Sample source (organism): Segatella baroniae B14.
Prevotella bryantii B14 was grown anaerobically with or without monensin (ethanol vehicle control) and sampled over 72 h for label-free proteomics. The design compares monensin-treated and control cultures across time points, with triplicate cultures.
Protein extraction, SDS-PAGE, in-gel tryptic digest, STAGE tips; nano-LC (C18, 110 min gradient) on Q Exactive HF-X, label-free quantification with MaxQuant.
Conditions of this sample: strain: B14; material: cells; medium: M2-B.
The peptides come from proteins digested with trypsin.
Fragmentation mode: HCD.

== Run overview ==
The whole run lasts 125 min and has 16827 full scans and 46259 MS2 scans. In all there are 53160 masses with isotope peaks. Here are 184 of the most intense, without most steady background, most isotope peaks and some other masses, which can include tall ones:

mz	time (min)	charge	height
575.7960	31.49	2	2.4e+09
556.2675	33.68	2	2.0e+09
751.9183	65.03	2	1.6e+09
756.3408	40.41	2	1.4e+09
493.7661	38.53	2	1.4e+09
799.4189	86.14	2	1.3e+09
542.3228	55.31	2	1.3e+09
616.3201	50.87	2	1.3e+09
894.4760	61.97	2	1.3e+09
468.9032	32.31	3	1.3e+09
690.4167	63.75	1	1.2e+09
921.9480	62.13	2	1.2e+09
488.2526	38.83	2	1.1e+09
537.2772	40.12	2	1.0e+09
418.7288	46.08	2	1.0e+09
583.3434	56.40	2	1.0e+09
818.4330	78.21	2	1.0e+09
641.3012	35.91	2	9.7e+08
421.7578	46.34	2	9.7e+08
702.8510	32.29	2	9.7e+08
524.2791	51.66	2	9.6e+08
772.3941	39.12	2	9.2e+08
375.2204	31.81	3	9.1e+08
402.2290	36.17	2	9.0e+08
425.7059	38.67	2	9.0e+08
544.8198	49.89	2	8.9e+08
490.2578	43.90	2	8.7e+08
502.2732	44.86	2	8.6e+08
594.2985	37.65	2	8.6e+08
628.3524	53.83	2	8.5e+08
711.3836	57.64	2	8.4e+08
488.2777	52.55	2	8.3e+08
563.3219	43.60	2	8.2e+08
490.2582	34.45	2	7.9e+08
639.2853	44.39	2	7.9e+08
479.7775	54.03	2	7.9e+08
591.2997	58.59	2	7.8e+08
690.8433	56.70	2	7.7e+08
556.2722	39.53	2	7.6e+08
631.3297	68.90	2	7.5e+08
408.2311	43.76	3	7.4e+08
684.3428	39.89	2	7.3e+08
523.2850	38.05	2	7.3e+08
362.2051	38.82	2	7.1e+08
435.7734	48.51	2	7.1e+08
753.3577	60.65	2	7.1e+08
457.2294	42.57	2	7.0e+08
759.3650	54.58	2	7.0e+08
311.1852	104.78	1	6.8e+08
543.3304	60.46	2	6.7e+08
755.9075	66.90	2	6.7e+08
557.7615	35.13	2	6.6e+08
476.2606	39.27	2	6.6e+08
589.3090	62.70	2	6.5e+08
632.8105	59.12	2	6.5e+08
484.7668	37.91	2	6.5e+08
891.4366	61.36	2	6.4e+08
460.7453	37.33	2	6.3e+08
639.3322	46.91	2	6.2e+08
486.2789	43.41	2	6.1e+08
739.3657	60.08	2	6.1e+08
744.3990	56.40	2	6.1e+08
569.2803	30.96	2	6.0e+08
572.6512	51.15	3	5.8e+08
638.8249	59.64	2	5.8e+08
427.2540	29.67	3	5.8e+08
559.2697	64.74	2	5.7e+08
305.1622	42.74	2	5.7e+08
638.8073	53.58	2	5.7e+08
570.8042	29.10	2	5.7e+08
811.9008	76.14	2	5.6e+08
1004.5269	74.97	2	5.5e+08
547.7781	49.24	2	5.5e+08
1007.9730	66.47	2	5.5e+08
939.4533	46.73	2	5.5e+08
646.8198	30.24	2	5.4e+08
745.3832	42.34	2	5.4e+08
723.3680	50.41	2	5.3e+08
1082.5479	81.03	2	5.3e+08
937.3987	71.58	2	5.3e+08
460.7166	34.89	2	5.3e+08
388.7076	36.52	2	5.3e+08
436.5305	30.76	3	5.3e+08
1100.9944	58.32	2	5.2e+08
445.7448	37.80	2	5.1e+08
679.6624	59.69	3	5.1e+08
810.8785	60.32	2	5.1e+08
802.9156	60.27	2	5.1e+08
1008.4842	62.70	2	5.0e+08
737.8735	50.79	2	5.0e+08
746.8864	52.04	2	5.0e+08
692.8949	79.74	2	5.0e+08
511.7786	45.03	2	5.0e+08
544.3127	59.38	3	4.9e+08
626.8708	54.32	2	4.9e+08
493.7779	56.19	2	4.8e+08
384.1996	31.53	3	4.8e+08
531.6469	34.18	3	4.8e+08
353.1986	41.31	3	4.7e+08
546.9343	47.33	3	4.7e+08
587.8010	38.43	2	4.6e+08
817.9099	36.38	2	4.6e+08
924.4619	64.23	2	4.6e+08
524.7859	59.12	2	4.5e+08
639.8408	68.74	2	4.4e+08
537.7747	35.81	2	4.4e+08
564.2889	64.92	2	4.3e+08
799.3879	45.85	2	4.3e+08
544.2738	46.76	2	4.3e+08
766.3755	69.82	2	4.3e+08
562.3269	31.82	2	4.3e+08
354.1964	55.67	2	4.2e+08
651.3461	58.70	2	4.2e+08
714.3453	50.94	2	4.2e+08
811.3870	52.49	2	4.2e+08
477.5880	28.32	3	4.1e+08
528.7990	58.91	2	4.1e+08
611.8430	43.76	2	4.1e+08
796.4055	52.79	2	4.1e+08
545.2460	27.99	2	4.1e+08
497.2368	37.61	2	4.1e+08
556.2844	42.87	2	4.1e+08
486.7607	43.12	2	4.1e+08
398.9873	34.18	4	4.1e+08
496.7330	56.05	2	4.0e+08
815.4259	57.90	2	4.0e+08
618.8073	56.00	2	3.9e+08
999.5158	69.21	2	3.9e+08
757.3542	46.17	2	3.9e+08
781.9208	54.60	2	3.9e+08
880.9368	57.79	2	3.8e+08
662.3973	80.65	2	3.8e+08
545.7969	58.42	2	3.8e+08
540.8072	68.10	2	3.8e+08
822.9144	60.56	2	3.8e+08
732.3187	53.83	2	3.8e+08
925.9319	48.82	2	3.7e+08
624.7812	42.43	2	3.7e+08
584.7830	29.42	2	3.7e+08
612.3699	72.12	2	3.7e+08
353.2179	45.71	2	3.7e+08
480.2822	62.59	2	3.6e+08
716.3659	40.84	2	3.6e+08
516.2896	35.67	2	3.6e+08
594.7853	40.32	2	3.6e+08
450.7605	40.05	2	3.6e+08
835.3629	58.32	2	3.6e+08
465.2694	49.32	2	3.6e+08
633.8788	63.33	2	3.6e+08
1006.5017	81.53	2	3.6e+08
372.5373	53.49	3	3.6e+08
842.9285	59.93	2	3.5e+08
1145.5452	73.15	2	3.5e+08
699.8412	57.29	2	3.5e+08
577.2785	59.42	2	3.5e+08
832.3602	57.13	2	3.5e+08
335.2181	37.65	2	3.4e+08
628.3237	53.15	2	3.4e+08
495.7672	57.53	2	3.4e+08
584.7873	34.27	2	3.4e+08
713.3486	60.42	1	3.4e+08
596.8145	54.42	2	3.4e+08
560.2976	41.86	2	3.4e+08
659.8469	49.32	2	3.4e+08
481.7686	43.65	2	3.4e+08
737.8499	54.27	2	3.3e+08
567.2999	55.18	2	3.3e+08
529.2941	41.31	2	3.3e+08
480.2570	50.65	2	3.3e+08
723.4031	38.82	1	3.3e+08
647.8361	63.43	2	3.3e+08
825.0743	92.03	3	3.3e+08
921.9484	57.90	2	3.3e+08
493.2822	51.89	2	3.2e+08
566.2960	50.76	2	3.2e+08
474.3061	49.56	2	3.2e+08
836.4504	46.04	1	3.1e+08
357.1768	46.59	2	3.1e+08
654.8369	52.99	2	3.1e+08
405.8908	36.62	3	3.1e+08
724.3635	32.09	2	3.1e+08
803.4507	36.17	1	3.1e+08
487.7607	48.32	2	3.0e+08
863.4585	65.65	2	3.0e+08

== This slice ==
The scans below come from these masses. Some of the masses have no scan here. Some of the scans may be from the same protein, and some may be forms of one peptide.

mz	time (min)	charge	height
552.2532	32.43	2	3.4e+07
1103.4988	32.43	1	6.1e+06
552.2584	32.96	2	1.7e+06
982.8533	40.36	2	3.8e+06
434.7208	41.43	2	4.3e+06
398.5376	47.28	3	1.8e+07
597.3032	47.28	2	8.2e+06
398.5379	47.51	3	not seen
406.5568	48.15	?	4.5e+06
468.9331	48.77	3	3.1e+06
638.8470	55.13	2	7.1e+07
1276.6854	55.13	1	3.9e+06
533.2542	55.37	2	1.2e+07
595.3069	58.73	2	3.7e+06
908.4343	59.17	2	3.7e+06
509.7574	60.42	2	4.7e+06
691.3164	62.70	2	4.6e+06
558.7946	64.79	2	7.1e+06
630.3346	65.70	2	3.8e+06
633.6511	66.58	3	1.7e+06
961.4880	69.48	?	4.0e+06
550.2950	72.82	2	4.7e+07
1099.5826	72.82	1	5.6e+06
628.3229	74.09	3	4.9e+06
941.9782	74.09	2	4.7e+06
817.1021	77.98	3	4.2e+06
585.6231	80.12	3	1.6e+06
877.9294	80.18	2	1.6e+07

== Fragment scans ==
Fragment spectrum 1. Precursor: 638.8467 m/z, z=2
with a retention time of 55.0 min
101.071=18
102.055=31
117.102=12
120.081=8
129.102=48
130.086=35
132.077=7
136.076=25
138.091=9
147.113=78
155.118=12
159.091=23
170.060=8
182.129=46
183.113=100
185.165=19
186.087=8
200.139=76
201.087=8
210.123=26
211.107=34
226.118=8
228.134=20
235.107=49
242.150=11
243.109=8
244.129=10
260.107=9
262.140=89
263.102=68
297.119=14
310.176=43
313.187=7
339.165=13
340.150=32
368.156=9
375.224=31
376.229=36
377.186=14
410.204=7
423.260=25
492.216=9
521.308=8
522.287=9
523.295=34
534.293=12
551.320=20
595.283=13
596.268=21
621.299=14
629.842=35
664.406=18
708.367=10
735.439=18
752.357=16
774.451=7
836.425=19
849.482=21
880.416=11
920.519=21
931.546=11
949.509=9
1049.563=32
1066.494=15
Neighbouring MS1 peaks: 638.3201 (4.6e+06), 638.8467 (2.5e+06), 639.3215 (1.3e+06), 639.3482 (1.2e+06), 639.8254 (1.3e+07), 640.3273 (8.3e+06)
Rank 1: QVEANALQLYK (0.99)
Protein: Dipeptidase (PBR_2039, D8DWK5, Segatella baroniae)
Interpreted peaks: 101.071 a1 | 102.055 imm E | 129.102 y1-H2O | 130.086 y1-NH3 | 136.076 imm Y | 147.113 y1 | 186.087 AN internal | 200.139 a2 | 201.087 EA internal | 210.123 b2-H2O | 211.107 b2-NH3 | 228.134 b2 | 242.150 LQ internal | 310.176 y2 | 313.187 ALQ internal | 339.165 b3-H2O | 340.150 b3-NH3 | 410.204 b4-H2O | 423.260 y3 | 534.293 y4-NH3 | 551.320 y4 | 595.283 b6-H2O | 596.268 b6-NH3 | 629.842 p-H2O^2 | 664.406 y5 | 708.367 b7-H2O | 735.439 y6 | 836.425 b8-H2O | 849.482 y7 | 920.519 y8 | 949.509 b9-H2O | 1049.563 y9

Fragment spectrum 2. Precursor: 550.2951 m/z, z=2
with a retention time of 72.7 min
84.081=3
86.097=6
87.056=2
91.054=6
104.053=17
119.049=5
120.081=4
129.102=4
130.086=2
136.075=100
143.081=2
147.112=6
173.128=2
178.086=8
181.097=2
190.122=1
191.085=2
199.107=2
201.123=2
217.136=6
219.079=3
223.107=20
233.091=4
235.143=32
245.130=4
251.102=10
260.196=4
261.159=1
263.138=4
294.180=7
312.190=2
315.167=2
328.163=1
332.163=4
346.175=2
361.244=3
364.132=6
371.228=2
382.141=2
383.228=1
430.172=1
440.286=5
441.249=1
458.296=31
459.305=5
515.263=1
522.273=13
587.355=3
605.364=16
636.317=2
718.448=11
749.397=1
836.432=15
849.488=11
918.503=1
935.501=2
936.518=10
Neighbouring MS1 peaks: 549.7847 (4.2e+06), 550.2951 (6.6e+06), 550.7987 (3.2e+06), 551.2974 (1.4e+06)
Rank 1: YSMLFPTLK (0.99)
Protein: Dipeptidase (PBR_2039, D8DWK5, Segatella baroniae)
Interpreted peaks: 84.081 imm K-NH3 | 86.097 imm L/I | 104.053 imm M | 120.081 imm F | 129.102 y1-H2O | 130.086 y1-NH3 | 136.075 imm Y | 147.112 y1 | 181.097 PT-H2O internal | 191.085 SM-CO internal | 199.107 PT internal | 217.136 ML-CO internal | 219.079 SM internal | 223.107 a2 | 233.091 b2-H2O | 245.130 ML internal | 251.102 b2 | 260.196 y2 | 261.159 LF internal | 294.180 y5-H2O^2 | 312.190 PTL internal | 328.163 FPT-H2O internal | 332.163 SML internal | 346.175 FPT internal | 361.244 y3 | 364.132 b3-H2O | 382.141 b3 | 440.286 y4-H2O | 458.296 y4 | 587.355 y5-H2O | 605.364 y5 | 718.448 y6 | 849.488 y7 | 918.503 y8-H2O | 936.518 y8

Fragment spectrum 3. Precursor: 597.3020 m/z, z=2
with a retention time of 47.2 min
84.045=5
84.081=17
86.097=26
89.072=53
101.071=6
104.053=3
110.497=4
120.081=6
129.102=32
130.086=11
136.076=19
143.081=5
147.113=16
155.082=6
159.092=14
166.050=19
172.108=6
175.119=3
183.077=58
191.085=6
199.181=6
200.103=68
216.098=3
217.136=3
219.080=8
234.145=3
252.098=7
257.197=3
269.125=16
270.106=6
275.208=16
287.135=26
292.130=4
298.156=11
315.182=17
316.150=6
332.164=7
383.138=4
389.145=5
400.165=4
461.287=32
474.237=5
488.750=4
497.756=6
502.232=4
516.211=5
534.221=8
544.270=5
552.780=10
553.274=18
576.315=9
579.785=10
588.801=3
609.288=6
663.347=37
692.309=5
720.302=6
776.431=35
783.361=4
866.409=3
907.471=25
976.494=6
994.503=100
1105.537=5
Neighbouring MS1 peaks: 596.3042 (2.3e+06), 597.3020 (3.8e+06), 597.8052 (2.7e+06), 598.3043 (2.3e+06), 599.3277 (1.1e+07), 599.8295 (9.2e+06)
Rank 1: AQSMLSDWKK (0.99)
Protein: Dipeptidase (PBR_2039, D8DWK5, Segatella baroniae)
Interpreted peaks: 84.045 imm Q-NH3 | 84.081 imm K-NH3 | 86.097 imm L/I | 101.071 imm Q | 104.053 imm M | 129.102 y1-H2O | 130.086 y1-NH3 | 147.113 y1 | 159.092 imm W | 172.108 a2 | 183.077 b2-NH3 | 191.085 SM-CO internal | 200.103 b2 | 216.098 QS internal | 219.080 SM internal | 257.197 y2-H2O | 269.125 b3-H2O | 270.106 b3-NH3 | 275.208 y2 | 287.135 b3 | 315.182 WK internal | 316.150 LSD internal | 332.164 SML internal | 389.145 SDW internal | 400.165 b4-H2O | 461.287 y3 | 488.750 y8-H2O^2 | 497.756 y8^2 | 502.232 LSDW internal | 552.780 y9-H2O^2 | 553.274 y9-NH3^2 | 576.315 y4 | 663.347 y5 | 776.431 y6 | 907.471 y7 | 976.494 y8-H2O | 994.503 y8 | 1105.537 y9-NH3

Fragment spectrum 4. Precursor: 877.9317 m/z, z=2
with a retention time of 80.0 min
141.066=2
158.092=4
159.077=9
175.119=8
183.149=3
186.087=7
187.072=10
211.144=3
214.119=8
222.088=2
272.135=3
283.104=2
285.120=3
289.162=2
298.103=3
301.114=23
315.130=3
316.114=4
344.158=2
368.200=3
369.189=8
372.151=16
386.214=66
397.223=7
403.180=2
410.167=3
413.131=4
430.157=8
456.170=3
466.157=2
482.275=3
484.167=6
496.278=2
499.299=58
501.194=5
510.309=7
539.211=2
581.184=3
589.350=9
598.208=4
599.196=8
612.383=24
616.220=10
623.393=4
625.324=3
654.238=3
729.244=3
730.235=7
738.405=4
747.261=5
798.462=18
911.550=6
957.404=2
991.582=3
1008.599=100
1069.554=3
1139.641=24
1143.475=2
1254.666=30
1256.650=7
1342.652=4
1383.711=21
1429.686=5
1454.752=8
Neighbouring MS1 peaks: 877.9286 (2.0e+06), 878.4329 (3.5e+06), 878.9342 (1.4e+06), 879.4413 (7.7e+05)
Rank 1: DANAEDMPLWILPNR (0.99)
Protein: Dipeptidase (PBR_2039, D8DWK5, Segatella baroniae)
Interpreted peaks: 158.092 y1-NH3 | 159.077 a2 | 175.119 y1 | 183.149 PL-CO internal | 186.087 AN internal | 187.072 b2 | 211.144 PL internal | 272.135 y2-NH3 | 283.104 b3-H2O | 289.162 y2 | 298.103 AED-H2O internal | 301.114 b3 | 315.130 NAE internal | 316.114 AED internal | 344.158 a4 | 369.189 y3-NH3 | 372.151 b4 | 386.214 y3 | 397.223 PLW internal | 430.157 NAED internal | 482.275 y4-NH3 | 484.167 b5-NH3 | 499.299 y4 | 501.194 b5 | 510.309 PLWI internal | 598.208 b6-H2O | 599.196 b6-NH3 | 612.383 y5 | 616.220 b6 | 623.393 PLWIL internal | 729.244 b7-H2O | 730.235 b7-NH3 | 747.261 b7 | 798.462 y6 | 911.550 y7 | 957.404 b9 | 1008.599 y8 | 1139.641 y9 | 1143.475 b10 | 1254.666 y10 | 1383.711 y11 | 1454.752 y12
Likely co-fragmented peptide: VNLSSGESMILETFTK (2+, m/z 878.45): 214.119 b2 | 496.278 y4 | 738.405 y6 | 1069.554 y9 | 1342.652 y12 | 1429.686 y13

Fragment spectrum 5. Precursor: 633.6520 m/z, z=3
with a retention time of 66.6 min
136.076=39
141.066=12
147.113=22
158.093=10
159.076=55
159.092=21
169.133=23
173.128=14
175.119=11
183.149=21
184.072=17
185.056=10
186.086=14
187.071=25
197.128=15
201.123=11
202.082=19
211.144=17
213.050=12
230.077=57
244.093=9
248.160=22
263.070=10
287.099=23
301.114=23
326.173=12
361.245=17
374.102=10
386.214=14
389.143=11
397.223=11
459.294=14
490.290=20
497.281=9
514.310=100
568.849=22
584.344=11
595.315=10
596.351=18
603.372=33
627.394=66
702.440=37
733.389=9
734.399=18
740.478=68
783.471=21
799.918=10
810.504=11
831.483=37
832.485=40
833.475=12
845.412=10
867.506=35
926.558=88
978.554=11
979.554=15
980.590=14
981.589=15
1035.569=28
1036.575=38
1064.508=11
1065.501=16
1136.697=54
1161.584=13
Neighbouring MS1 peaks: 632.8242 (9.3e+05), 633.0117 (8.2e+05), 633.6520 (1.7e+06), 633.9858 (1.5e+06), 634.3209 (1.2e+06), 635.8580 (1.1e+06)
Rank 1: DANAEDM[+15.9949]PLWILPNRK (0.99)
Protein: Dipeptidase (PBR_2039, D8DWK5, Segatella baroniae)
Interpreted peaks: 147.113 y1 | 159.076 a2 | 159.092 imm W | 187.071 b2 | 301.114 b3 | 397.223 PLW internal | 497.281 y4-NH3 | 514.310 y4 | 568.849 y9^2 | 627.394 y5 | 740.478 y6 | 799.918 y13^2 | 926.558 y7 | 1136.697 y9

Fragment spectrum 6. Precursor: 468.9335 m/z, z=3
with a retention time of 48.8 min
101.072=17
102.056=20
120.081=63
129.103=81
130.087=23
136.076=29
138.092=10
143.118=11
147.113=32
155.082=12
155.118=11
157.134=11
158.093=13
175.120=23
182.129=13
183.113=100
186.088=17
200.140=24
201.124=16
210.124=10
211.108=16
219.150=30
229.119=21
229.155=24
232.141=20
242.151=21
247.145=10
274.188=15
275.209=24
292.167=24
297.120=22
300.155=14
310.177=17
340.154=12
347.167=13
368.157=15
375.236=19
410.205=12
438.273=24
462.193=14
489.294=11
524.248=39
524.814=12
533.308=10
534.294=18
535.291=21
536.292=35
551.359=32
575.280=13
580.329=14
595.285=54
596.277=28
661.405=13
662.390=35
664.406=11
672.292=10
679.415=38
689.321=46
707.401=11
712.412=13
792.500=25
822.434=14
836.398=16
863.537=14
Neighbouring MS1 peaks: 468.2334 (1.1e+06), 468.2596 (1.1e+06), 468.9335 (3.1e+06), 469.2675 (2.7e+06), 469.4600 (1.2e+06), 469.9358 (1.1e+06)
Against scan 1, this peptide measures about 128.10 Da heavier. Shared peaks include scan 1's y1. Moved by the same mass: scan 1's y2 to 438.273 (y3 here), y3 to 551.359 (y4 here), y4 to 679.415 (y5 here), y5 to 792.500 (y6 here), y6 to 863.537 (y7 here).
Rank 1: QVEANALQLYKK (0.99)
Protein: Dipeptidase (PBR_2039, D8DWK5, Segatella baroniae)
Interpreted peaks: 101.072 a1 | 102.056 imm E | 129.103 y1-H2O | 130.087 y1-NH3 | 136.076 imm Y | 147.113 y1 | 200.140 a2 | 210.124 b2-H2O | 211.108 b2-NH3 | 275.209 y2 | 300.155 VEA internal | 340.154 b3-NH3 | 410.205 b4-H2O | 438.273 y3 | 489.294 y8^2 | 524.248 b5-H2O | 524.814 y9^2 | 533.308 QLYK internal | 551.359 y4 | 580.329 y10-H2O^2 | 595.285 b6-H2O | 662.390 y5-NH3 | 679.415 y5 | 792.500 y6 | 863.537 y7

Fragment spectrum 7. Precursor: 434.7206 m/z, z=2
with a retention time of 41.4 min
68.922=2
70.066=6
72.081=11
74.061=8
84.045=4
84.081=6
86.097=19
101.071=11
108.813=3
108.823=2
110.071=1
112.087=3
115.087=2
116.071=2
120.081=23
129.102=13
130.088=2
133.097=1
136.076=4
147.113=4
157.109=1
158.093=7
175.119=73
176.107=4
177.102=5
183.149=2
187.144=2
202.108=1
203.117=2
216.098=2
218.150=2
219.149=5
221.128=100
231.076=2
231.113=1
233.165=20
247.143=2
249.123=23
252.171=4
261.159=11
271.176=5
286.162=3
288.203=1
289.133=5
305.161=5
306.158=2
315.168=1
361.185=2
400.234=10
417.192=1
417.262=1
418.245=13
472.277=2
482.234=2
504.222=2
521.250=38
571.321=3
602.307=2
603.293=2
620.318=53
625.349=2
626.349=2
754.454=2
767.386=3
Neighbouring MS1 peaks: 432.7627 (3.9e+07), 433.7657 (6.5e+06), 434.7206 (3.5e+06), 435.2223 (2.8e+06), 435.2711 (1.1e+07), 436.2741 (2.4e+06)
Rank 1: TFVSQMR (0.99)
Protein: Dipeptidase (PBR_2039, D8DWK5, Segatella baroniae)
Interpreted peaks: 72.081 imm V | 74.061 a1 | 84.045 imm Q-NH3 | 101.071 imm Q | 112.087 imm R-NH3 | 120.081 imm F | 157.109 y1-H2O | 158.093 y1-NH3 | 175.119 y1 | 216.098 SQ internal | 219.149 FV-CO internal | 221.128 a2 | 231.113 b2-H2O | 247.143 FV internal | 249.123 b2 | 289.133 y2-NH3 | 306.158 y2 | 315.168 VSQ internal | 417.192 y3-NH3 | 504.222 y4-NH3 | 521.250 y4 | 602.307 y5-H2O | 603.293 y5-NH3 | 620.318 y5 | 767.386 y6

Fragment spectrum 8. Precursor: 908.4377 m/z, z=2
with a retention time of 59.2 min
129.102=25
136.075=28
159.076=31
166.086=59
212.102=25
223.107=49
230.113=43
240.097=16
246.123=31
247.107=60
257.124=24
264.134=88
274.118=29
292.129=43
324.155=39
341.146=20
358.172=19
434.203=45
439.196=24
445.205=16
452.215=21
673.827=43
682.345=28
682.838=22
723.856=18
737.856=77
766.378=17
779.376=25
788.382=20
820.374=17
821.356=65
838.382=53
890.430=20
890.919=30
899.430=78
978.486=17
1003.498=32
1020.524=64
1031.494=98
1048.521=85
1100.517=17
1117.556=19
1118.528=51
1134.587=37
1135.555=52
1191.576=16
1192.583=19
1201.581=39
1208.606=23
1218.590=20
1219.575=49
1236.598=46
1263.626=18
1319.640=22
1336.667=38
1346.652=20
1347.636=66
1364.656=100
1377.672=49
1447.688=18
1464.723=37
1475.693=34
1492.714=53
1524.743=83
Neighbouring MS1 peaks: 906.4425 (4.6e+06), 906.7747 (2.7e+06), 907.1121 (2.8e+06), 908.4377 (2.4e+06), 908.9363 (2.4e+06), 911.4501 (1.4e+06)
Rank 1: QYFNERPISTQQTGF (0.99)
Protein: Dipeptidase (PBR_2039, D8DWK5, Segatella baroniae)
Interpreted peaks: 136.075 imm Y | 159.076 TG internal | 166.086 y1 | 212.102 TQ-H2O internal | 223.107 y2 | 230.113 TQ internal | 257.124 QQ internal | 264.134 a2 | 274.118 b2-H2O | 292.129 b2 | 324.155 y3 | 358.172 TQQ internal | 434.203 y4-H2O | 439.196 b3 | 445.205 STQQ internal | 452.215 y4 | 673.827 b11-H2O^2 | 682.838 b11^2 | 737.856 b12-H2O^2 | 788.382 b13-H2O^2 | 820.374 b6-H2O | 821.356 b6-NH3 | 838.382 b6 | 899.430 p-H2O^2 | 978.486 y9 | 1020.524 a8 | 1031.494 b8-NH3 | 1048.521 b8 | 1118.528 b9-NH3 | 1134.587 y10 | 1135.555 b9 | 1208.606 a10 | 1218.590 b10-H2O | 1219.575 b10-NH3 | 1236.598 b10 | 1263.626 y11 | 1336.667 a11 | 1346.652 b11-H2O | 1347.636 b11-NH3 | 1364.656 b11 | 1377.672 y12 | 1464.723 a12 | 1475.693 b12-NH3 | 1492.714 b12 | 1524.743 y13

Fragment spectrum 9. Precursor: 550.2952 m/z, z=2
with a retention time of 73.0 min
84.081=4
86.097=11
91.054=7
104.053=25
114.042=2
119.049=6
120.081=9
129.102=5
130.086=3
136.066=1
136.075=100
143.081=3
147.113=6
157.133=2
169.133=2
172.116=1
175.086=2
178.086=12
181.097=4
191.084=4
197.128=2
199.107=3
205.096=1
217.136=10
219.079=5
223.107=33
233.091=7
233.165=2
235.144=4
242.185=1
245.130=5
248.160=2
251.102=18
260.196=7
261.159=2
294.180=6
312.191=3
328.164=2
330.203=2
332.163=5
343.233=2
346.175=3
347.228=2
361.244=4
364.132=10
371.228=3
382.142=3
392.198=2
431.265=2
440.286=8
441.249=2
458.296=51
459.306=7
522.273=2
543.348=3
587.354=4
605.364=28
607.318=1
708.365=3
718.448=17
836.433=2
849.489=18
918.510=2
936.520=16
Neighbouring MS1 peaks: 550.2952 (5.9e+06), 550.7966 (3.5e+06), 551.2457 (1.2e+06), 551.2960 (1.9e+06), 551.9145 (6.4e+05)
The same precursor as scan 2 and at about the same time. Recurring here: that scan's y1, y2, y3, y4, y5, y6, y7 and y8.
Rank 1: YSMLFPTLK (0.99)
Protein: Dipeptidase (PBR_2039, D8DWK5, Segatella baroniae)
Interpreted peaks: 84.081 imm K-NH3 | 86.097 imm L/I | 104.053 imm M | 120.081 imm F | 129.102 y1-H2O | 130.086 y1-NH3 | 136.075 imm Y | 147.113 y1 | 181.097 PT-H2O internal | 191.084 SM-CO internal | 199.107 PT internal | 217.136 ML-CO internal | 219.079 SM internal | 223.107 a2 | 233.091 b2-H2O | 233.165 LF-CO internal | 242.185 y2-H2O | 245.130 ML internal | 251.102 b2 | 260.196 y2 | 261.159 LF internal | 294.180 y5-H2O^2 | 312.191 PTL internal | 328.164 FPT-H2O internal | 332.163 SML internal | 343.233 y3-H2O | 346.175 FPT internal | 361.244 y3 | 364.132 b3-H2O | 382.142 b3 | 392.198 MLF internal | 440.286 y4-H2O | 458.296 y4 | 587.354 y5-H2O | 605.364 y5 | 718.448 y6 | 849.489 y7 | 918.510 y8-H2O | 936.520 y8

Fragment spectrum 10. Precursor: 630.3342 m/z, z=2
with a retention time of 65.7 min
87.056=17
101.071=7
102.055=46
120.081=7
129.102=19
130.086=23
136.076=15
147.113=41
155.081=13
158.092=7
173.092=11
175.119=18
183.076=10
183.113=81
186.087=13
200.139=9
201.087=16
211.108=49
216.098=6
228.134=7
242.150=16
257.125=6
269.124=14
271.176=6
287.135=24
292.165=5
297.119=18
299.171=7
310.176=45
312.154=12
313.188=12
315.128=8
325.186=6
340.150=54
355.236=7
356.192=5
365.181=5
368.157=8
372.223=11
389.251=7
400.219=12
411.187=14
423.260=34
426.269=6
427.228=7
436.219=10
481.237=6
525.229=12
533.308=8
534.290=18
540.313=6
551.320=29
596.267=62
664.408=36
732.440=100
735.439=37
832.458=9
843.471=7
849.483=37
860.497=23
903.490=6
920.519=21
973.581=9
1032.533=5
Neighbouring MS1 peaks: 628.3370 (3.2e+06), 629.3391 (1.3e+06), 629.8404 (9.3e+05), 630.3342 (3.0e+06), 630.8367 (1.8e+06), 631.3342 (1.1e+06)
Against scan 1, this peptide measures about 17.03 Da lighter. The peaks in common include that scan's y1, y2, y3, y4, y5, y6, y7 and y8. Shifted by that mass: that scan's b2 to 211.108.
Rank 1: [-17.0265]-QVEANALQLYK (0.99)
Protein: Dipeptidase (PBR_2039, D8DWK5, Segatella baroniae)
Interpreted peaks: 87.056 imm N | 101.071 imm Q | 102.055 imm E | 129.102 y1-H2O | 130.086 y1-NH3 | 136.076 imm Y | 147.113 y1 | 158.092 AN-CO internal | 173.092 EA-CO internal | 183.076 EA-H2O internal | 183.113 a2 | 186.087 AN internal | 201.087 EA internal | 211.108 b2 | 242.150 LQ internal | 257.125 ANA internal | 292.165 y2-H2O | 297.119 EAN-H2O internal | 299.171 NAL internal | 310.176 y2 | 312.154 a3 | 313.188 ALQ internal | 315.128 EAN internal | 340.150 b3 | 355.236 LQL internal | 411.187 b4 | 423.260 y3 | 426.269 ALQL internal | 427.228 NALQ internal | 525.229 b5 | 533.308 y4-H2O | 534.290 y4-NH3 | 551.320 y4 | 596.267 b6 | 664.408 y5 | 735.439 y6 | 832.458 y7-NH3 | 849.483 y7 | 903.490 y8-NH3 | 920.519 y8 | 1032.533 y9-NH3

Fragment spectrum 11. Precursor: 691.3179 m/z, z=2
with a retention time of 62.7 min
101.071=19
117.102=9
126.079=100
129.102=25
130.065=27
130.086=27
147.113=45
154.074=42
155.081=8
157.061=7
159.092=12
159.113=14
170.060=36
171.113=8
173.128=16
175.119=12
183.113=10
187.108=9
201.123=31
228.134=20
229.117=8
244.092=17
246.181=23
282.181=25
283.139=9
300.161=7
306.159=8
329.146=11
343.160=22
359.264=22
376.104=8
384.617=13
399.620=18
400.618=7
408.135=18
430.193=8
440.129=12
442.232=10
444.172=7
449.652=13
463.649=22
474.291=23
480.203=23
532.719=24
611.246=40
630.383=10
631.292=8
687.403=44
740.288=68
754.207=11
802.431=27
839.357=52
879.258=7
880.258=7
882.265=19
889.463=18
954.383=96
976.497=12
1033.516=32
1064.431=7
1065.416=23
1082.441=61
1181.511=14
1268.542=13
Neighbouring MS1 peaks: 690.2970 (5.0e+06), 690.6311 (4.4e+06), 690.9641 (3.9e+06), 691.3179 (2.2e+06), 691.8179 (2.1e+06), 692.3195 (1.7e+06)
Rank 1: LSVQDVEMC[+71.0371]MR (0.90)
Protein: Dipeptidase (PBR_2039, D8DWK5, Segatella baroniae)
Interpreted peaks: 101.071 imm Q | 173.128 a2 | 175.119 y1 | 183.113 b2-H2O | 201.123 b2 | 282.181 b3-H2O | 306.159 y2 | 343.160 VQD internal | 430.193 SVQD internal | 442.232 VQDV internal | 480.203 y3 | 532.719 y8-H2O^2 | 611.246 y4 | 740.288 y5 | 839.357 y6 | 954.383 y7 | 1064.431 y8-H2O | 1065.416 y8-NH3 | 1082.441 y8 | 1181.511 y9 | 1268.542 y10

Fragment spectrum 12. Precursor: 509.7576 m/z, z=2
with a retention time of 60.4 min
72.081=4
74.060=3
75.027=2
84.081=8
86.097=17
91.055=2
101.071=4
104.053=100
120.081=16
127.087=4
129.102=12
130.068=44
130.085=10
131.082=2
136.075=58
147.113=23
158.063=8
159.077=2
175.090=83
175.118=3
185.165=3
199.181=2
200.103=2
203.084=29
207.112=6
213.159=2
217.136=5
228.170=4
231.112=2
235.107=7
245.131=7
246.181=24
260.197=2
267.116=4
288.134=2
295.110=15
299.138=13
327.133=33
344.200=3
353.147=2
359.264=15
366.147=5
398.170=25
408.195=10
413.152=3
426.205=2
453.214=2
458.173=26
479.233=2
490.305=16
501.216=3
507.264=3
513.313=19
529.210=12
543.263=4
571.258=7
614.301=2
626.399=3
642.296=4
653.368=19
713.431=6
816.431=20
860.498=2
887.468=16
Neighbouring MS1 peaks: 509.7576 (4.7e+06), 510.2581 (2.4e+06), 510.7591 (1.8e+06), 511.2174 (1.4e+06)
Rank 1: MAYYMIVK (0.99)
Protein: Dipeptidase (PBR_2039, D8DWK5, Segatella baroniae)
Interpreted peaks: 72.081 imm V | 84.081 imm K-NH3 | 86.097 imm L/I | 104.053 imm M | 129.102 y1-H2O | 130.085 y1-NH3 | 136.075 imm Y | 147.113 y1 | 175.090 a2 | 185.165 IV-CO internal | 203.084 b2 | 207.112 AY-CO internal | 213.159 IV internal | 217.136 MI-CO internal | 228.170 y2-H2O | 235.107 AY internal | 245.131 MI internal | 246.181 y2 | 267.116 YM-CO internal | 295.110 YM internal | 299.138 YY-CO internal | 327.133 YY internal | 344.200 MIV internal | 359.264 y3 | 366.147 b3 | 398.170 AYY internal | 408.195 YMI internal | 458.173 YYM internal | 490.305 y4 | 501.216 a4 | 507.264 YMIV internal | 529.210 b4 | 571.258 YYMI internal | 653.368 y5 | 816.431 y6 | 887.468 y7
Likely co-fragmented peptide: GTFSLPIQR (2+, m/z 509.79): 159.077 b2 | 175.118 y1 | 513.313 y4 | 626.399 y5 | 713.431 y6 | 860.498 y7

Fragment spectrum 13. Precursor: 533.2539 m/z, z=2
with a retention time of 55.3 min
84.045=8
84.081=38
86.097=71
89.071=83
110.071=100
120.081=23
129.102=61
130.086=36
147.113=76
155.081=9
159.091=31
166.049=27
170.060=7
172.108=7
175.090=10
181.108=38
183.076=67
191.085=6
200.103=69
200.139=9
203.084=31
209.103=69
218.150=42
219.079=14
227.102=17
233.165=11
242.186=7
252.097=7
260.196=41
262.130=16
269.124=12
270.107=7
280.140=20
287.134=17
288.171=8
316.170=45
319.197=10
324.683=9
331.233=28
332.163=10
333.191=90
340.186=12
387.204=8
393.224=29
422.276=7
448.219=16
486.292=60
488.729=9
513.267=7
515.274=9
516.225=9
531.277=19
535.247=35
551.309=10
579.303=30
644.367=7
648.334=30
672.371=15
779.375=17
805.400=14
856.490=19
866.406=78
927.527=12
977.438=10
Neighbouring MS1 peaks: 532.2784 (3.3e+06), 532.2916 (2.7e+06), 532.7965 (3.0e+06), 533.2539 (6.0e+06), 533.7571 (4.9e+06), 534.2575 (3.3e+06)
Relative to scan 3, this peptide measures about 128.10 Da lighter. Shared peaks include scan 3's b2, b3 and y1. Moved by the same mass: scan 3's y3 to 333.191 (y2 here), y4 to 448.219 (y3 here), y5 to 535.247 (y4 here), y6 to 648.334 (y5 here), y7 to 779.375 (y6 here).
Rank 1: AQSMLSDWK (0.99)
Protein: Dipeptidase (PBR_2039, D8DWK5, Segatella baroniae)
Interpreted peaks: 84.045 imm Q-NH3 | 84.081 imm K-NH3 | 86.097 imm L/I | 129.102 y1-H2O | 130.086 y1-NH3 | 147.113 y1 | 159.091 imm W | 172.108 a2 | 183.076 b2-NH3 | 191.085 SM-CO internal | 200.103 b2 | 219.079 SM internal | 269.124 b3-H2O | 270.107 b3-NH3 | 287.134 b3 | 332.163 SML internal | 333.191 y2 | 448.219 y3 | 488.729 y8-H2O^2 | 535.247 y4 | 648.334 y5 | 779.375 y6 | 866.406 y7 | 977.438 y8-NH3
Likely co-fragmented peptide: HAAIWPELK (2+, m/z 532.80): 209.103 b2 | 260.196 y2 | 280.140 b3 | 393.224 b4 | 486.292 y4 | 579.303 b5 | 672.371 y5 | 805.400 b7 | 856.490 y7 | 927.527 y8

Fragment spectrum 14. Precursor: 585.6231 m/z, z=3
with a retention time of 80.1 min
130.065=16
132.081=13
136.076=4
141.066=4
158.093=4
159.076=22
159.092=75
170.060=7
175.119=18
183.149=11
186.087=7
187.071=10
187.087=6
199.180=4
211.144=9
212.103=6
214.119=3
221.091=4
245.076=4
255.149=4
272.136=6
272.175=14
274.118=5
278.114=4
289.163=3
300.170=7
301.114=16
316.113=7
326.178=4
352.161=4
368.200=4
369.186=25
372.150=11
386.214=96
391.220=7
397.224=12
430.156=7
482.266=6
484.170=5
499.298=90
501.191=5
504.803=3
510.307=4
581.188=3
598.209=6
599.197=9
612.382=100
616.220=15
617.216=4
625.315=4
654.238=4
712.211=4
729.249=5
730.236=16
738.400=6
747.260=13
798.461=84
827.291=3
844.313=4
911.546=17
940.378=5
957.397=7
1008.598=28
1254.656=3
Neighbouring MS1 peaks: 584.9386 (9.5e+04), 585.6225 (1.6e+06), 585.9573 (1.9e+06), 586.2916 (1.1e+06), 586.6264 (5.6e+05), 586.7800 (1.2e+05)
Same neutral mass as scan 4, at another charge and at about the same time. The peaks in common include scan 4's y2, y3, y4, y5, y6, y7, y8 and y10.
Rank 1: DANAEDMPLWILPNR (0.99)
Protein: Dipeptidase (PBR_2039, D8DWK5, Segatella baroniae)
Interpreted peaks: 158.093 y1-NH3 | 159.076 a2 | 159.092 imm W | 175.119 y1 | 183.149 PL-CO internal | 186.087 AN internal | 187.071 b2 | 211.144 PL internal | 212.103 PN internal | 245.076 ED internal | 272.136 y2-NH3 | 272.175 LW-CO internal | 289.163 y2 | 300.170 LW internal | 301.114 b3 | 316.113 AED internal | 369.186 y3-NH3 | 372.150 b4 | 386.214 y3 | 391.220 y6-NH3^2 | 397.224 PLW internal | 430.156 NAED internal | 484.170 b5-NH3 | 499.298 y4 | 501.191 b5 | 504.803 y8^2 | 510.307 PLWI internal | 598.209 b6-H2O | 599.197 b6-NH3 | 612.382 y5 | 616.220 b6 | 729.249 b7-H2O | 730.236 b7-NH3 | 747.260 b7 | 798.461 y6 | 827.291 b8-NH3 | 844.313 b8 | 911.546 y7 | 940.378 b9-NH3 | 957.397 b9 | 1008.598 y8 | 1254.656 y10

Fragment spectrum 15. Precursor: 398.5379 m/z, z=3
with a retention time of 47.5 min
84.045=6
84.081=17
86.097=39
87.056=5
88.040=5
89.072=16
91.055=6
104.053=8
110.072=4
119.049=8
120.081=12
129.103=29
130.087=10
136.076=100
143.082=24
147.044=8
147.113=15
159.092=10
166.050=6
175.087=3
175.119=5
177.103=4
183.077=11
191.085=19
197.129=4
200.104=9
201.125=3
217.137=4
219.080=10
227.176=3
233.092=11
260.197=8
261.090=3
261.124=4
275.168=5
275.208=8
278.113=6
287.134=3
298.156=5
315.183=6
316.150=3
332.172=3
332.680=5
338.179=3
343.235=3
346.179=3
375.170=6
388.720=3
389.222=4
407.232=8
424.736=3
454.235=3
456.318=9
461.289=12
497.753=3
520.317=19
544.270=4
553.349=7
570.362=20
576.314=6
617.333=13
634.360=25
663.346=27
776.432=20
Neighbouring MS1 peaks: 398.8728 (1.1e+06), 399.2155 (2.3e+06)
The same neutral mass as scan 3, in a different charge state and at about the same time. The peaks in common include scan 3's b3, y1, y2, y3, y4, y5, y6 and y8^2.
Rank 1: AQSMLSDWKK (0.99)
Protein: Dipeptidase (PBR_2039, D8DWK5, Segatella baroniae)
Interpreted peaks: 84.045 imm Q-NH3 | 84.081 imm K-NH3 | 86.097 imm L/I | 88.040 imm D | 104.053 imm M | 129.103 y1-H2O | 130.087 y1-NH3 | 147.113 y1 | 159.092 imm W | 183.077 b2-NH3 | 200.104 b2 | 275.208 y2 | 287.134 b3 | 316.150 LSD internal | 332.172 y5^2 | 388.720 y6^2 | 454.235 y7^2 | 461.289 y3 | 497.753 y8^2 | 576.314 y4 | 663.346 y5 | 776.432 y6

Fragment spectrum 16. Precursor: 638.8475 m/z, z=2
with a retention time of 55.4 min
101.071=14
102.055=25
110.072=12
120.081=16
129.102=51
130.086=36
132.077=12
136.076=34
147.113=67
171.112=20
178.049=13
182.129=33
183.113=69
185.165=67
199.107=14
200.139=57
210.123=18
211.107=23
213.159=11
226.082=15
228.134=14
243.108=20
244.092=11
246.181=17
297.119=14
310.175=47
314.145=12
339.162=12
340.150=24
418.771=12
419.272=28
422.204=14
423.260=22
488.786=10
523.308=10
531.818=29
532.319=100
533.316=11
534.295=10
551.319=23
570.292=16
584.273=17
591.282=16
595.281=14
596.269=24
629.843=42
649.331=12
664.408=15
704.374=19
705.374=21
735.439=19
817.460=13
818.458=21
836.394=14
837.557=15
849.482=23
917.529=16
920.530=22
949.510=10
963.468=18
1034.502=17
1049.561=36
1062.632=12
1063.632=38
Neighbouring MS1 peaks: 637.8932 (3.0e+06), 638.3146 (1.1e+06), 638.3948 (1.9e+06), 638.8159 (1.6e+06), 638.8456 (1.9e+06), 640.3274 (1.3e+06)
Same precursor as scan 1 and at about the same time. Shared peaks include scan 1's y1, y2, y3, y4, y5, y6, y7 and y9.
Rank 1: QVEANALQLYK (0.99)
Protein: Dipeptidase (PBR_2039, D8DWK5, Segatella baroniae)
Interpreted peaks: 101.071 a1 | 102.055 imm E | 129.102 y1-H2O | 130.086 y1-NH3 | 136.076 imm Y | 147.113 y1 | 200.139 a2 | 210.123 b2-H2O | 211.107 b2-NH3 | 228.134 b2 | 310.175 y2 | 339.162 b3-H2O | 340.150 b3-NH3 | 423.260 y3 | 534.295 y4-NH3 | 551.319 y4 | 595.281 b6-H2O | 596.269 b6-NH3 | 629.843 p-H2O^2 | 664.408 y5 | 735.439 y6 | 849.482 y7 | 949.510 b9-H2O | 1049.561 y9

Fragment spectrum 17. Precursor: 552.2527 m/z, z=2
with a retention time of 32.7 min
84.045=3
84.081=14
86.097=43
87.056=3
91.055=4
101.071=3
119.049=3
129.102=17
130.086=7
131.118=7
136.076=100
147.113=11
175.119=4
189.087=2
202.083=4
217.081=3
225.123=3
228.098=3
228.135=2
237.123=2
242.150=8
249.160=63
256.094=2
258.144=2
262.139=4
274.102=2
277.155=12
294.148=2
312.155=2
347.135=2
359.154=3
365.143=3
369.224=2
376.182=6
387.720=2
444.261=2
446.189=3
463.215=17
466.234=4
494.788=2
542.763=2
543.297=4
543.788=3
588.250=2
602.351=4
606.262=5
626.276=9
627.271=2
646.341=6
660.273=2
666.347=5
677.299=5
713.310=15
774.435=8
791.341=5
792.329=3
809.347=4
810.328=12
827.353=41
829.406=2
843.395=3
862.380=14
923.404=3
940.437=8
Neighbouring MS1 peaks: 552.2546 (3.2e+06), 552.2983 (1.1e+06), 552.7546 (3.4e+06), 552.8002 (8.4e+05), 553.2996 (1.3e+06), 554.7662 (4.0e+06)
Rank 1: YLNSYSNDK (0.99)
Protein: Dipeptidase (PBR_2039, D8DWK5, Segatella baroniae)
Interpreted peaks: 84.081 imm K-NH3 | 86.097 imm L/I | 87.056 imm N | 129.102 y1-H2O | 130.086 y1-NH3 | 136.076 imm Y | 147.113 y1 | 202.083 NS internal | 228.135 LN internal | 249.160 a2 | 262.139 y2 | 277.155 b2 | 347.135 NSY-H2O internal | 359.154 y3-NH3 | 365.143 NSY internal | 376.182 y3 | 446.189 y4-NH3 | 463.215 y4 | 626.276 y5 | 713.310 y6 | 809.347 y7-H2O | 810.328 y7-NH3 | 827.353 y7 | 923.404 y8-NH3 | 940.437 y8

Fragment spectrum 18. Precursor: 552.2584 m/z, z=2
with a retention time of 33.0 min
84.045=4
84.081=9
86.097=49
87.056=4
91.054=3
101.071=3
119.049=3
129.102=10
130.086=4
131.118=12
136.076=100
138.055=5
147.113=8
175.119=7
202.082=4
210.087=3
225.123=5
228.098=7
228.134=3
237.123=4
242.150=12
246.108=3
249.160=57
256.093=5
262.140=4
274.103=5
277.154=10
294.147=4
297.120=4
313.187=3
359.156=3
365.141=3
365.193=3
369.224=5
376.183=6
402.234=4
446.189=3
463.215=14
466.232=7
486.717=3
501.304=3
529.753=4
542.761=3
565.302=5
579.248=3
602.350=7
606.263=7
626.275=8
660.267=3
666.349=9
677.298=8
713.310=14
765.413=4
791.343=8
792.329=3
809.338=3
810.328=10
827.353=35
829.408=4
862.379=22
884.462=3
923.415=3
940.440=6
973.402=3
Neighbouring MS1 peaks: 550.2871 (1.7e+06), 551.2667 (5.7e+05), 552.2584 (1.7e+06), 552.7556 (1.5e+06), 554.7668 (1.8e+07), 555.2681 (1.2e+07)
Same precursor as scan 17 and at about the same time. Recurring here: scan 17's y1, y2, y3, y4, y5, y6, y7 and y8.
Rank 1: YLNSYSNDK (0.90)
Protein: Dipeptidase (PBR_2039, D8DWK5, Segatella baroniae)
Interpreted peaks: 84.081 imm K-NH3 | 86.097 imm L/I | 87.056 imm N | 129.102 y1-H2O | 130.086 y1-NH3 | 136.076 imm Y | 147.113 y1 | 202.082 NS internal | 228.134 LN internal | 249.160 a2 | 262.140 y2 | 277.154 b2 | 359.156 y3-NH3 | 376.183 y3 | 446.189 y4-NH3 | 463.215 y4 | 626.275 y5 | 713.310 y6 | 809.338 y7-H2O | 810.328 y7-NH3 | 827.353 y7 | 923.415 y8-NH3 | 940.440 y8

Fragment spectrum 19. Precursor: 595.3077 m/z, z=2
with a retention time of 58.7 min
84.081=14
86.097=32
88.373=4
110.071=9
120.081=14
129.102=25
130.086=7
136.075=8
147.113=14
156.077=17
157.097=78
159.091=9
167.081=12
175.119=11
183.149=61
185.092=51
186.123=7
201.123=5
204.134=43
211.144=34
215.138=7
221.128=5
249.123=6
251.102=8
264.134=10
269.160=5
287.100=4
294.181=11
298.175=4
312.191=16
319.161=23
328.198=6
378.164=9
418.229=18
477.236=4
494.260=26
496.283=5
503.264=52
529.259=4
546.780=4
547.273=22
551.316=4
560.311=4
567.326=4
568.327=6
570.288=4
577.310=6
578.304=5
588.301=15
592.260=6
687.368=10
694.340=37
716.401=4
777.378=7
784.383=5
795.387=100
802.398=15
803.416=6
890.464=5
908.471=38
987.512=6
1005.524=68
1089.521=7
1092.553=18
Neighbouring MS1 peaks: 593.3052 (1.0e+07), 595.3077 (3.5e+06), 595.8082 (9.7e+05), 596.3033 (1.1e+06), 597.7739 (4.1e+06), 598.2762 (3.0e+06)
Rank 1: PSPLTFEVDGK (0.99)
Protein: Dipeptidase (PBR_2039, D8DWK5, Segatella baroniae)
Interpreted peaks: 84.081 imm K-NH3 | 86.097 imm L/I | 120.081 imm F | 129.102 y1-H2O | 130.086 y1-NH3 | 147.113 y1 | 157.097 a2 | 167.081 b2-H2O | 183.149 PL-CO internal | 185.092 b2 | 186.123 y2-H2O | 204.134 y2 | 211.144 PL internal | 215.138 LT internal | 221.128 TF-CO internal | 249.123 TF internal | 264.134 b3-H2O | 294.181 PLT-H2O internal | 298.175 SPL internal | 312.191 PLT internal | 319.161 y3 | 378.164 TFE internal | 418.229 y4 | 477.236 TFEV internal | 494.260 y9-H2O^2 | 503.264 y9^2 | 529.259 y5-H2O | 546.780 y10^2 | 547.273 y5 | 588.301 PLTFE internal | 687.368 PLTFEV internal | 694.340 y6 | 777.378 y7-H2O | 795.387 y7 | 890.464 y8-H2O | 908.471 y8 | 987.512 y9-H2O | 1005.524 y9 | 1092.553 y10

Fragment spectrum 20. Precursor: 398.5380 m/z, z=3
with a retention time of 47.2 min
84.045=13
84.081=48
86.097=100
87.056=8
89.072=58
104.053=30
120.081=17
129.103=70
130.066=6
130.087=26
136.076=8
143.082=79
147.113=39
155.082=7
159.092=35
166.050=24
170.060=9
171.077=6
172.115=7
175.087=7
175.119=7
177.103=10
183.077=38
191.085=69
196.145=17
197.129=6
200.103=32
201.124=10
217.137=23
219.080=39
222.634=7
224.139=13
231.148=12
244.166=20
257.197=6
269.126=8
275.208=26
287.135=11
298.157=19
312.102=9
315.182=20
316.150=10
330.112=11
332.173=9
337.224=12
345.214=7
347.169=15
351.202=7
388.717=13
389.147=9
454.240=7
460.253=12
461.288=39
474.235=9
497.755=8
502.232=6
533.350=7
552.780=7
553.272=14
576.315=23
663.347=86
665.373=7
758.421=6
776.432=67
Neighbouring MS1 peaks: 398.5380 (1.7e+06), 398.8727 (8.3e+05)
Same precursor as scan 15 and at about the same time. The peaks in common include scan 15's y2, y3, y4, y5, y6, y6^2, y7^2 and y8^2.
Rank 1: AQSMLSDWKK (0.99)
Protein: Dipeptidase (PBR_2039, D8DWK5, Segatella baroniae)
Interpreted peaks: 84.045 imm Q-NH3 | 84.081 imm K-NH3 | 86.097 imm L/I | 104.053 imm M | 129.103 y1-H2O | 130.087 y1-NH3 | 147.113 y1 | 159.092 imm W | 183.077 b2-NH3 | 191.085 SM-CO internal | 200.103 b2 | 201.124 LS internal | 219.080 SM internal | 222.634 y3-NH3^2 | 231.148 y3^2 | 257.197 y2-H2O | 269.126 b3-H2O | 275.208 y2 | 287.135 b3 | 315.182 WK internal | 316.150 LSD internal | 332.173 y8^3 | 388.717 y6^2 | 389.147 SDW internal | 454.240 y7^2 | 461.288 y3 | 497.755 y8^2 | 502.232 LSDW internal | 552.780 y9-H2O^2 | 553.272 y9-NH3^2 | 576.315 y4 | 663.347 y5 | 758.421 y6-H2O | 776.432 y6

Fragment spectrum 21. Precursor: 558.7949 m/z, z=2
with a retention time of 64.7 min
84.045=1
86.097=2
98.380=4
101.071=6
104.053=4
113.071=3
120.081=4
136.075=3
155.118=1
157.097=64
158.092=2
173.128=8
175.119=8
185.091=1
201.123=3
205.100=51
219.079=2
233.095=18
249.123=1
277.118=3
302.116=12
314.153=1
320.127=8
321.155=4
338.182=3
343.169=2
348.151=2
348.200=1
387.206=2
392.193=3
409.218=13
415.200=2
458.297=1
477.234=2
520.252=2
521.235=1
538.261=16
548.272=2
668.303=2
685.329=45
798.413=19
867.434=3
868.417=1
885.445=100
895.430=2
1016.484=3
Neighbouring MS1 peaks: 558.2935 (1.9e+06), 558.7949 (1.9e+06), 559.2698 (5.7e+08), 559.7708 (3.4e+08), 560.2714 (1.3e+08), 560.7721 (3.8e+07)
Rank 1: YSM[+15.9949]LFPTLK with an M+1 precursor (0.30)
Protein: Dipeptidase (PBR_2039, D8DWK5, Segatella baroniae), if the peptide is right
Interpreted peaks: 86.097 imm L/I | 104.053 imm M | 120.081 imm F | 136.075 imm Y | 233.095 b2-H2O | 458.297 y4

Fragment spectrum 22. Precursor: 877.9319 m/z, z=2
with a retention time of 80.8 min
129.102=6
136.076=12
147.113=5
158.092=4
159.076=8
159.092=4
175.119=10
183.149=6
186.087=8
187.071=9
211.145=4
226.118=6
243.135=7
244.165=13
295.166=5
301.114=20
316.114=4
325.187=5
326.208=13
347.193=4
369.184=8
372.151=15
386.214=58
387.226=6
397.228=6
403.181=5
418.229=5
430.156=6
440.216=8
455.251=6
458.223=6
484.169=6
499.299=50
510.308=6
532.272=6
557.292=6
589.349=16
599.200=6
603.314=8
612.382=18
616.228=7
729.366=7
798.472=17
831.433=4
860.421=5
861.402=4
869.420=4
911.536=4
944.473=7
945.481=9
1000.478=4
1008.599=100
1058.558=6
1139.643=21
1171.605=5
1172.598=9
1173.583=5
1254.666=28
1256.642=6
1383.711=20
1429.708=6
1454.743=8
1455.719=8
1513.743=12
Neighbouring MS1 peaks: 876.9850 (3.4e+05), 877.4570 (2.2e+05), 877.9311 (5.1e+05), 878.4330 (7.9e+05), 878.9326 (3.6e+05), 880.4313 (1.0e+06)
Same precursor as scan 4. Shared peaks include that scan's y4, y5, y7, y8, y9, y10, y11 and y12.
Rank 1: DANAEDMPLWILPNR (0.99)
Protein: Dipeptidase (PBR_2039, D8DWK5, Segatella baroniae)
Interpreted peaks: 158.092 y1-NH3 | 159.076 a2 | 159.092 imm W | 175.119 y1 | 183.149 PL-CO internal | 186.087 AN internal | 187.071 b2 | 211.145 PL internal | 301.114 b3 | 316.114 AED internal | 325.187 LPN internal | 369.184 y3-NH3 | 372.151 b4 | 386.214 y3 | 430.156 NAED internal | 484.169 b5-NH3 | 499.299 y4 | 510.308 PLWI internal | 599.200 b6-NH3 | 612.382 y5 | 616.228 b6 | 869.420 p-NH3^2 | 911.536 y7 | 1008.599 y8 | 1139.643 y9 | 1254.666 y10 | 1383.711 y11 | 1454.743 y12

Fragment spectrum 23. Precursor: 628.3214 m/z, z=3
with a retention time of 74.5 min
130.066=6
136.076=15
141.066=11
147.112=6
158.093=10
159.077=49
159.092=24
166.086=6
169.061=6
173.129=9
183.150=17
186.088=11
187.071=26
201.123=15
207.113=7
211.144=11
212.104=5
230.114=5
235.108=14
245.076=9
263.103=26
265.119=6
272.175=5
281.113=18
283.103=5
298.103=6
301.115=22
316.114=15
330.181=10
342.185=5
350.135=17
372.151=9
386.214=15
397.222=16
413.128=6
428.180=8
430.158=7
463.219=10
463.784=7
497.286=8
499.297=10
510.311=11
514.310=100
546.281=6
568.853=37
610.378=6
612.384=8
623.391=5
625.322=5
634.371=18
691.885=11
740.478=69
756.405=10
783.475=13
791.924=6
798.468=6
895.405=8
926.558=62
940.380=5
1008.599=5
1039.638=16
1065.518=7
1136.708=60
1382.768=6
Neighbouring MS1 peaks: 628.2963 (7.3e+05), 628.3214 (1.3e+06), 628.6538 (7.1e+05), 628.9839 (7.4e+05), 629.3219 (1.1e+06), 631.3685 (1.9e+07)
Compared with scan 5, the neutral mass is about 15.99 Da lighter. Recurring here: scan 5's b2, b3, y1, y4, y6, y7 and y9^2. Shifted by that mass, divided by the ion's charge: scan 5's y13^2 to 791.924.
Rank 1: DANAEDMPLWILPNRK (0.99)
Protein: Dipeptidase (PBR_2039, D8DWK5, Segatella baroniae)
Interpreted peaks: 147.112 y1 | 158.093 AN-CO internal | 159.077 a2 | 159.092 imm W | 169.061 b2-H2O | 183.150 PL-CO internal | 186.088 AN internal | 187.071 b2 | 211.144 PL internal | 212.104 PN internal | 245.076 ED internal | 283.103 b3-H2O | 298.103 AED-H2O internal | 301.115 b3 | 316.114 AED internal | 342.185 MPL internal | 372.151 b4 | 397.222 PLW internal | 430.158 NAED internal | 463.784 y7^2 | 497.286 y4-NH3 | 510.311 PLWI internal | 514.310 y4 | 568.853 y9^2 | 623.391 PLWIL internal | 634.371 y10^2 | 691.885 y11^2 | 740.478 y6 | 756.405 y12^2 | 791.924 y13^2 | 926.558 y7 | 940.380 b9-NH3 | 1039.638 y8 | 1382.768 y11

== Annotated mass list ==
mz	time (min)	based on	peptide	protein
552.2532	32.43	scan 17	YLNSYSNDK	Dipeptidase (D8DWK5)
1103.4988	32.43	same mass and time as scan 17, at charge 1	YLNSYSNDK	Dipeptidase (D8DWK5)
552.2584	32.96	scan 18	YLNSYSNDK	Dipeptidase (D8DWK5)
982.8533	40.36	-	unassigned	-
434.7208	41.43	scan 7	TFVSQMR	Dipeptidase (D8DWK5)
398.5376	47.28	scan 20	AQSMLSDWKK	Dipeptidase (D8DWK5)
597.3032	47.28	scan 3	AQSMLSDWKK	Dipeptidase (D8DWK5)
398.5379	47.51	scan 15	AQSMLSDWKK	Dipeptidase (D8DWK5)
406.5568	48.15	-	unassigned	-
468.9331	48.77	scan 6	QVEANALQLYKK	Dipeptidase (D8DWK5)
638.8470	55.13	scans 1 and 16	QVEANALQLYK	Dipeptidase (D8DWK5)
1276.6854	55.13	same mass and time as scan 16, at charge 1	QVEANALQLYK	Dipeptidase (D8DWK5)
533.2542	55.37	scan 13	AQSMLSDWK	Dipeptidase (D8DWK5)
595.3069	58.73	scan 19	PSPLTFEVDGK	Dipeptidase (D8DWK5)
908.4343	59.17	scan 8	QYFNERPISTQQTGF	Dipeptidase (D8DWK5)
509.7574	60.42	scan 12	MAYYMIVK	Dipeptidase (D8DWK5)
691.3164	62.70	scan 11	LSVQDVEMC[+71.0371]MR	Dipeptidase (D8DWK5)
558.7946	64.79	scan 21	YSM[+15.9949]LFPTLK with an M+1 precursor (only a guess)	Dipeptidase (D8DWK5), if the peptide is right
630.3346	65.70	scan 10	[-17.0265]-QVEANALQLYK	Dipeptidase (D8DWK5)
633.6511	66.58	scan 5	DANAEDM[+15.9949]PLWILPNRK	Dipeptidase (D8DWK5)
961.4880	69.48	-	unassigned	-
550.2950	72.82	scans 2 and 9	YSMLFPTLK	Dipeptidase (D8DWK5)
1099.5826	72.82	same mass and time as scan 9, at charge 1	YSMLFPTLK	Dipeptidase (D8DWK5)
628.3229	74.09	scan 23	DANAEDMPLWILPNRK	Dipeptidase (D8DWK5)
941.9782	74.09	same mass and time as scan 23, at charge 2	DANAEDMPLWILPNRK	Dipeptidase (D8DWK5)
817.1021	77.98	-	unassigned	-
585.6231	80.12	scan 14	DANAEDMPLWILPNR	Dipeptidase (D8DWK5)
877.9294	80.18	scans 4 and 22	DANAEDMPLWILPNR	Dipeptidase (D8DWK5)

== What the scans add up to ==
- Scans 1, 2, 3, 4, 5, 6, 7, 8, 9, 10, 11, 12, 13, 14, 15, 16, 17, 18, 19, 20, 22 and 23: 13 peptides of Dipeptidase (PBR_2039, D8DWK5, Segatella baroniae). These scans cover residues 258-284, 311-343, 410-418, 434-445 and 453-479 of its 532 residues. Scan 21 may belong here too.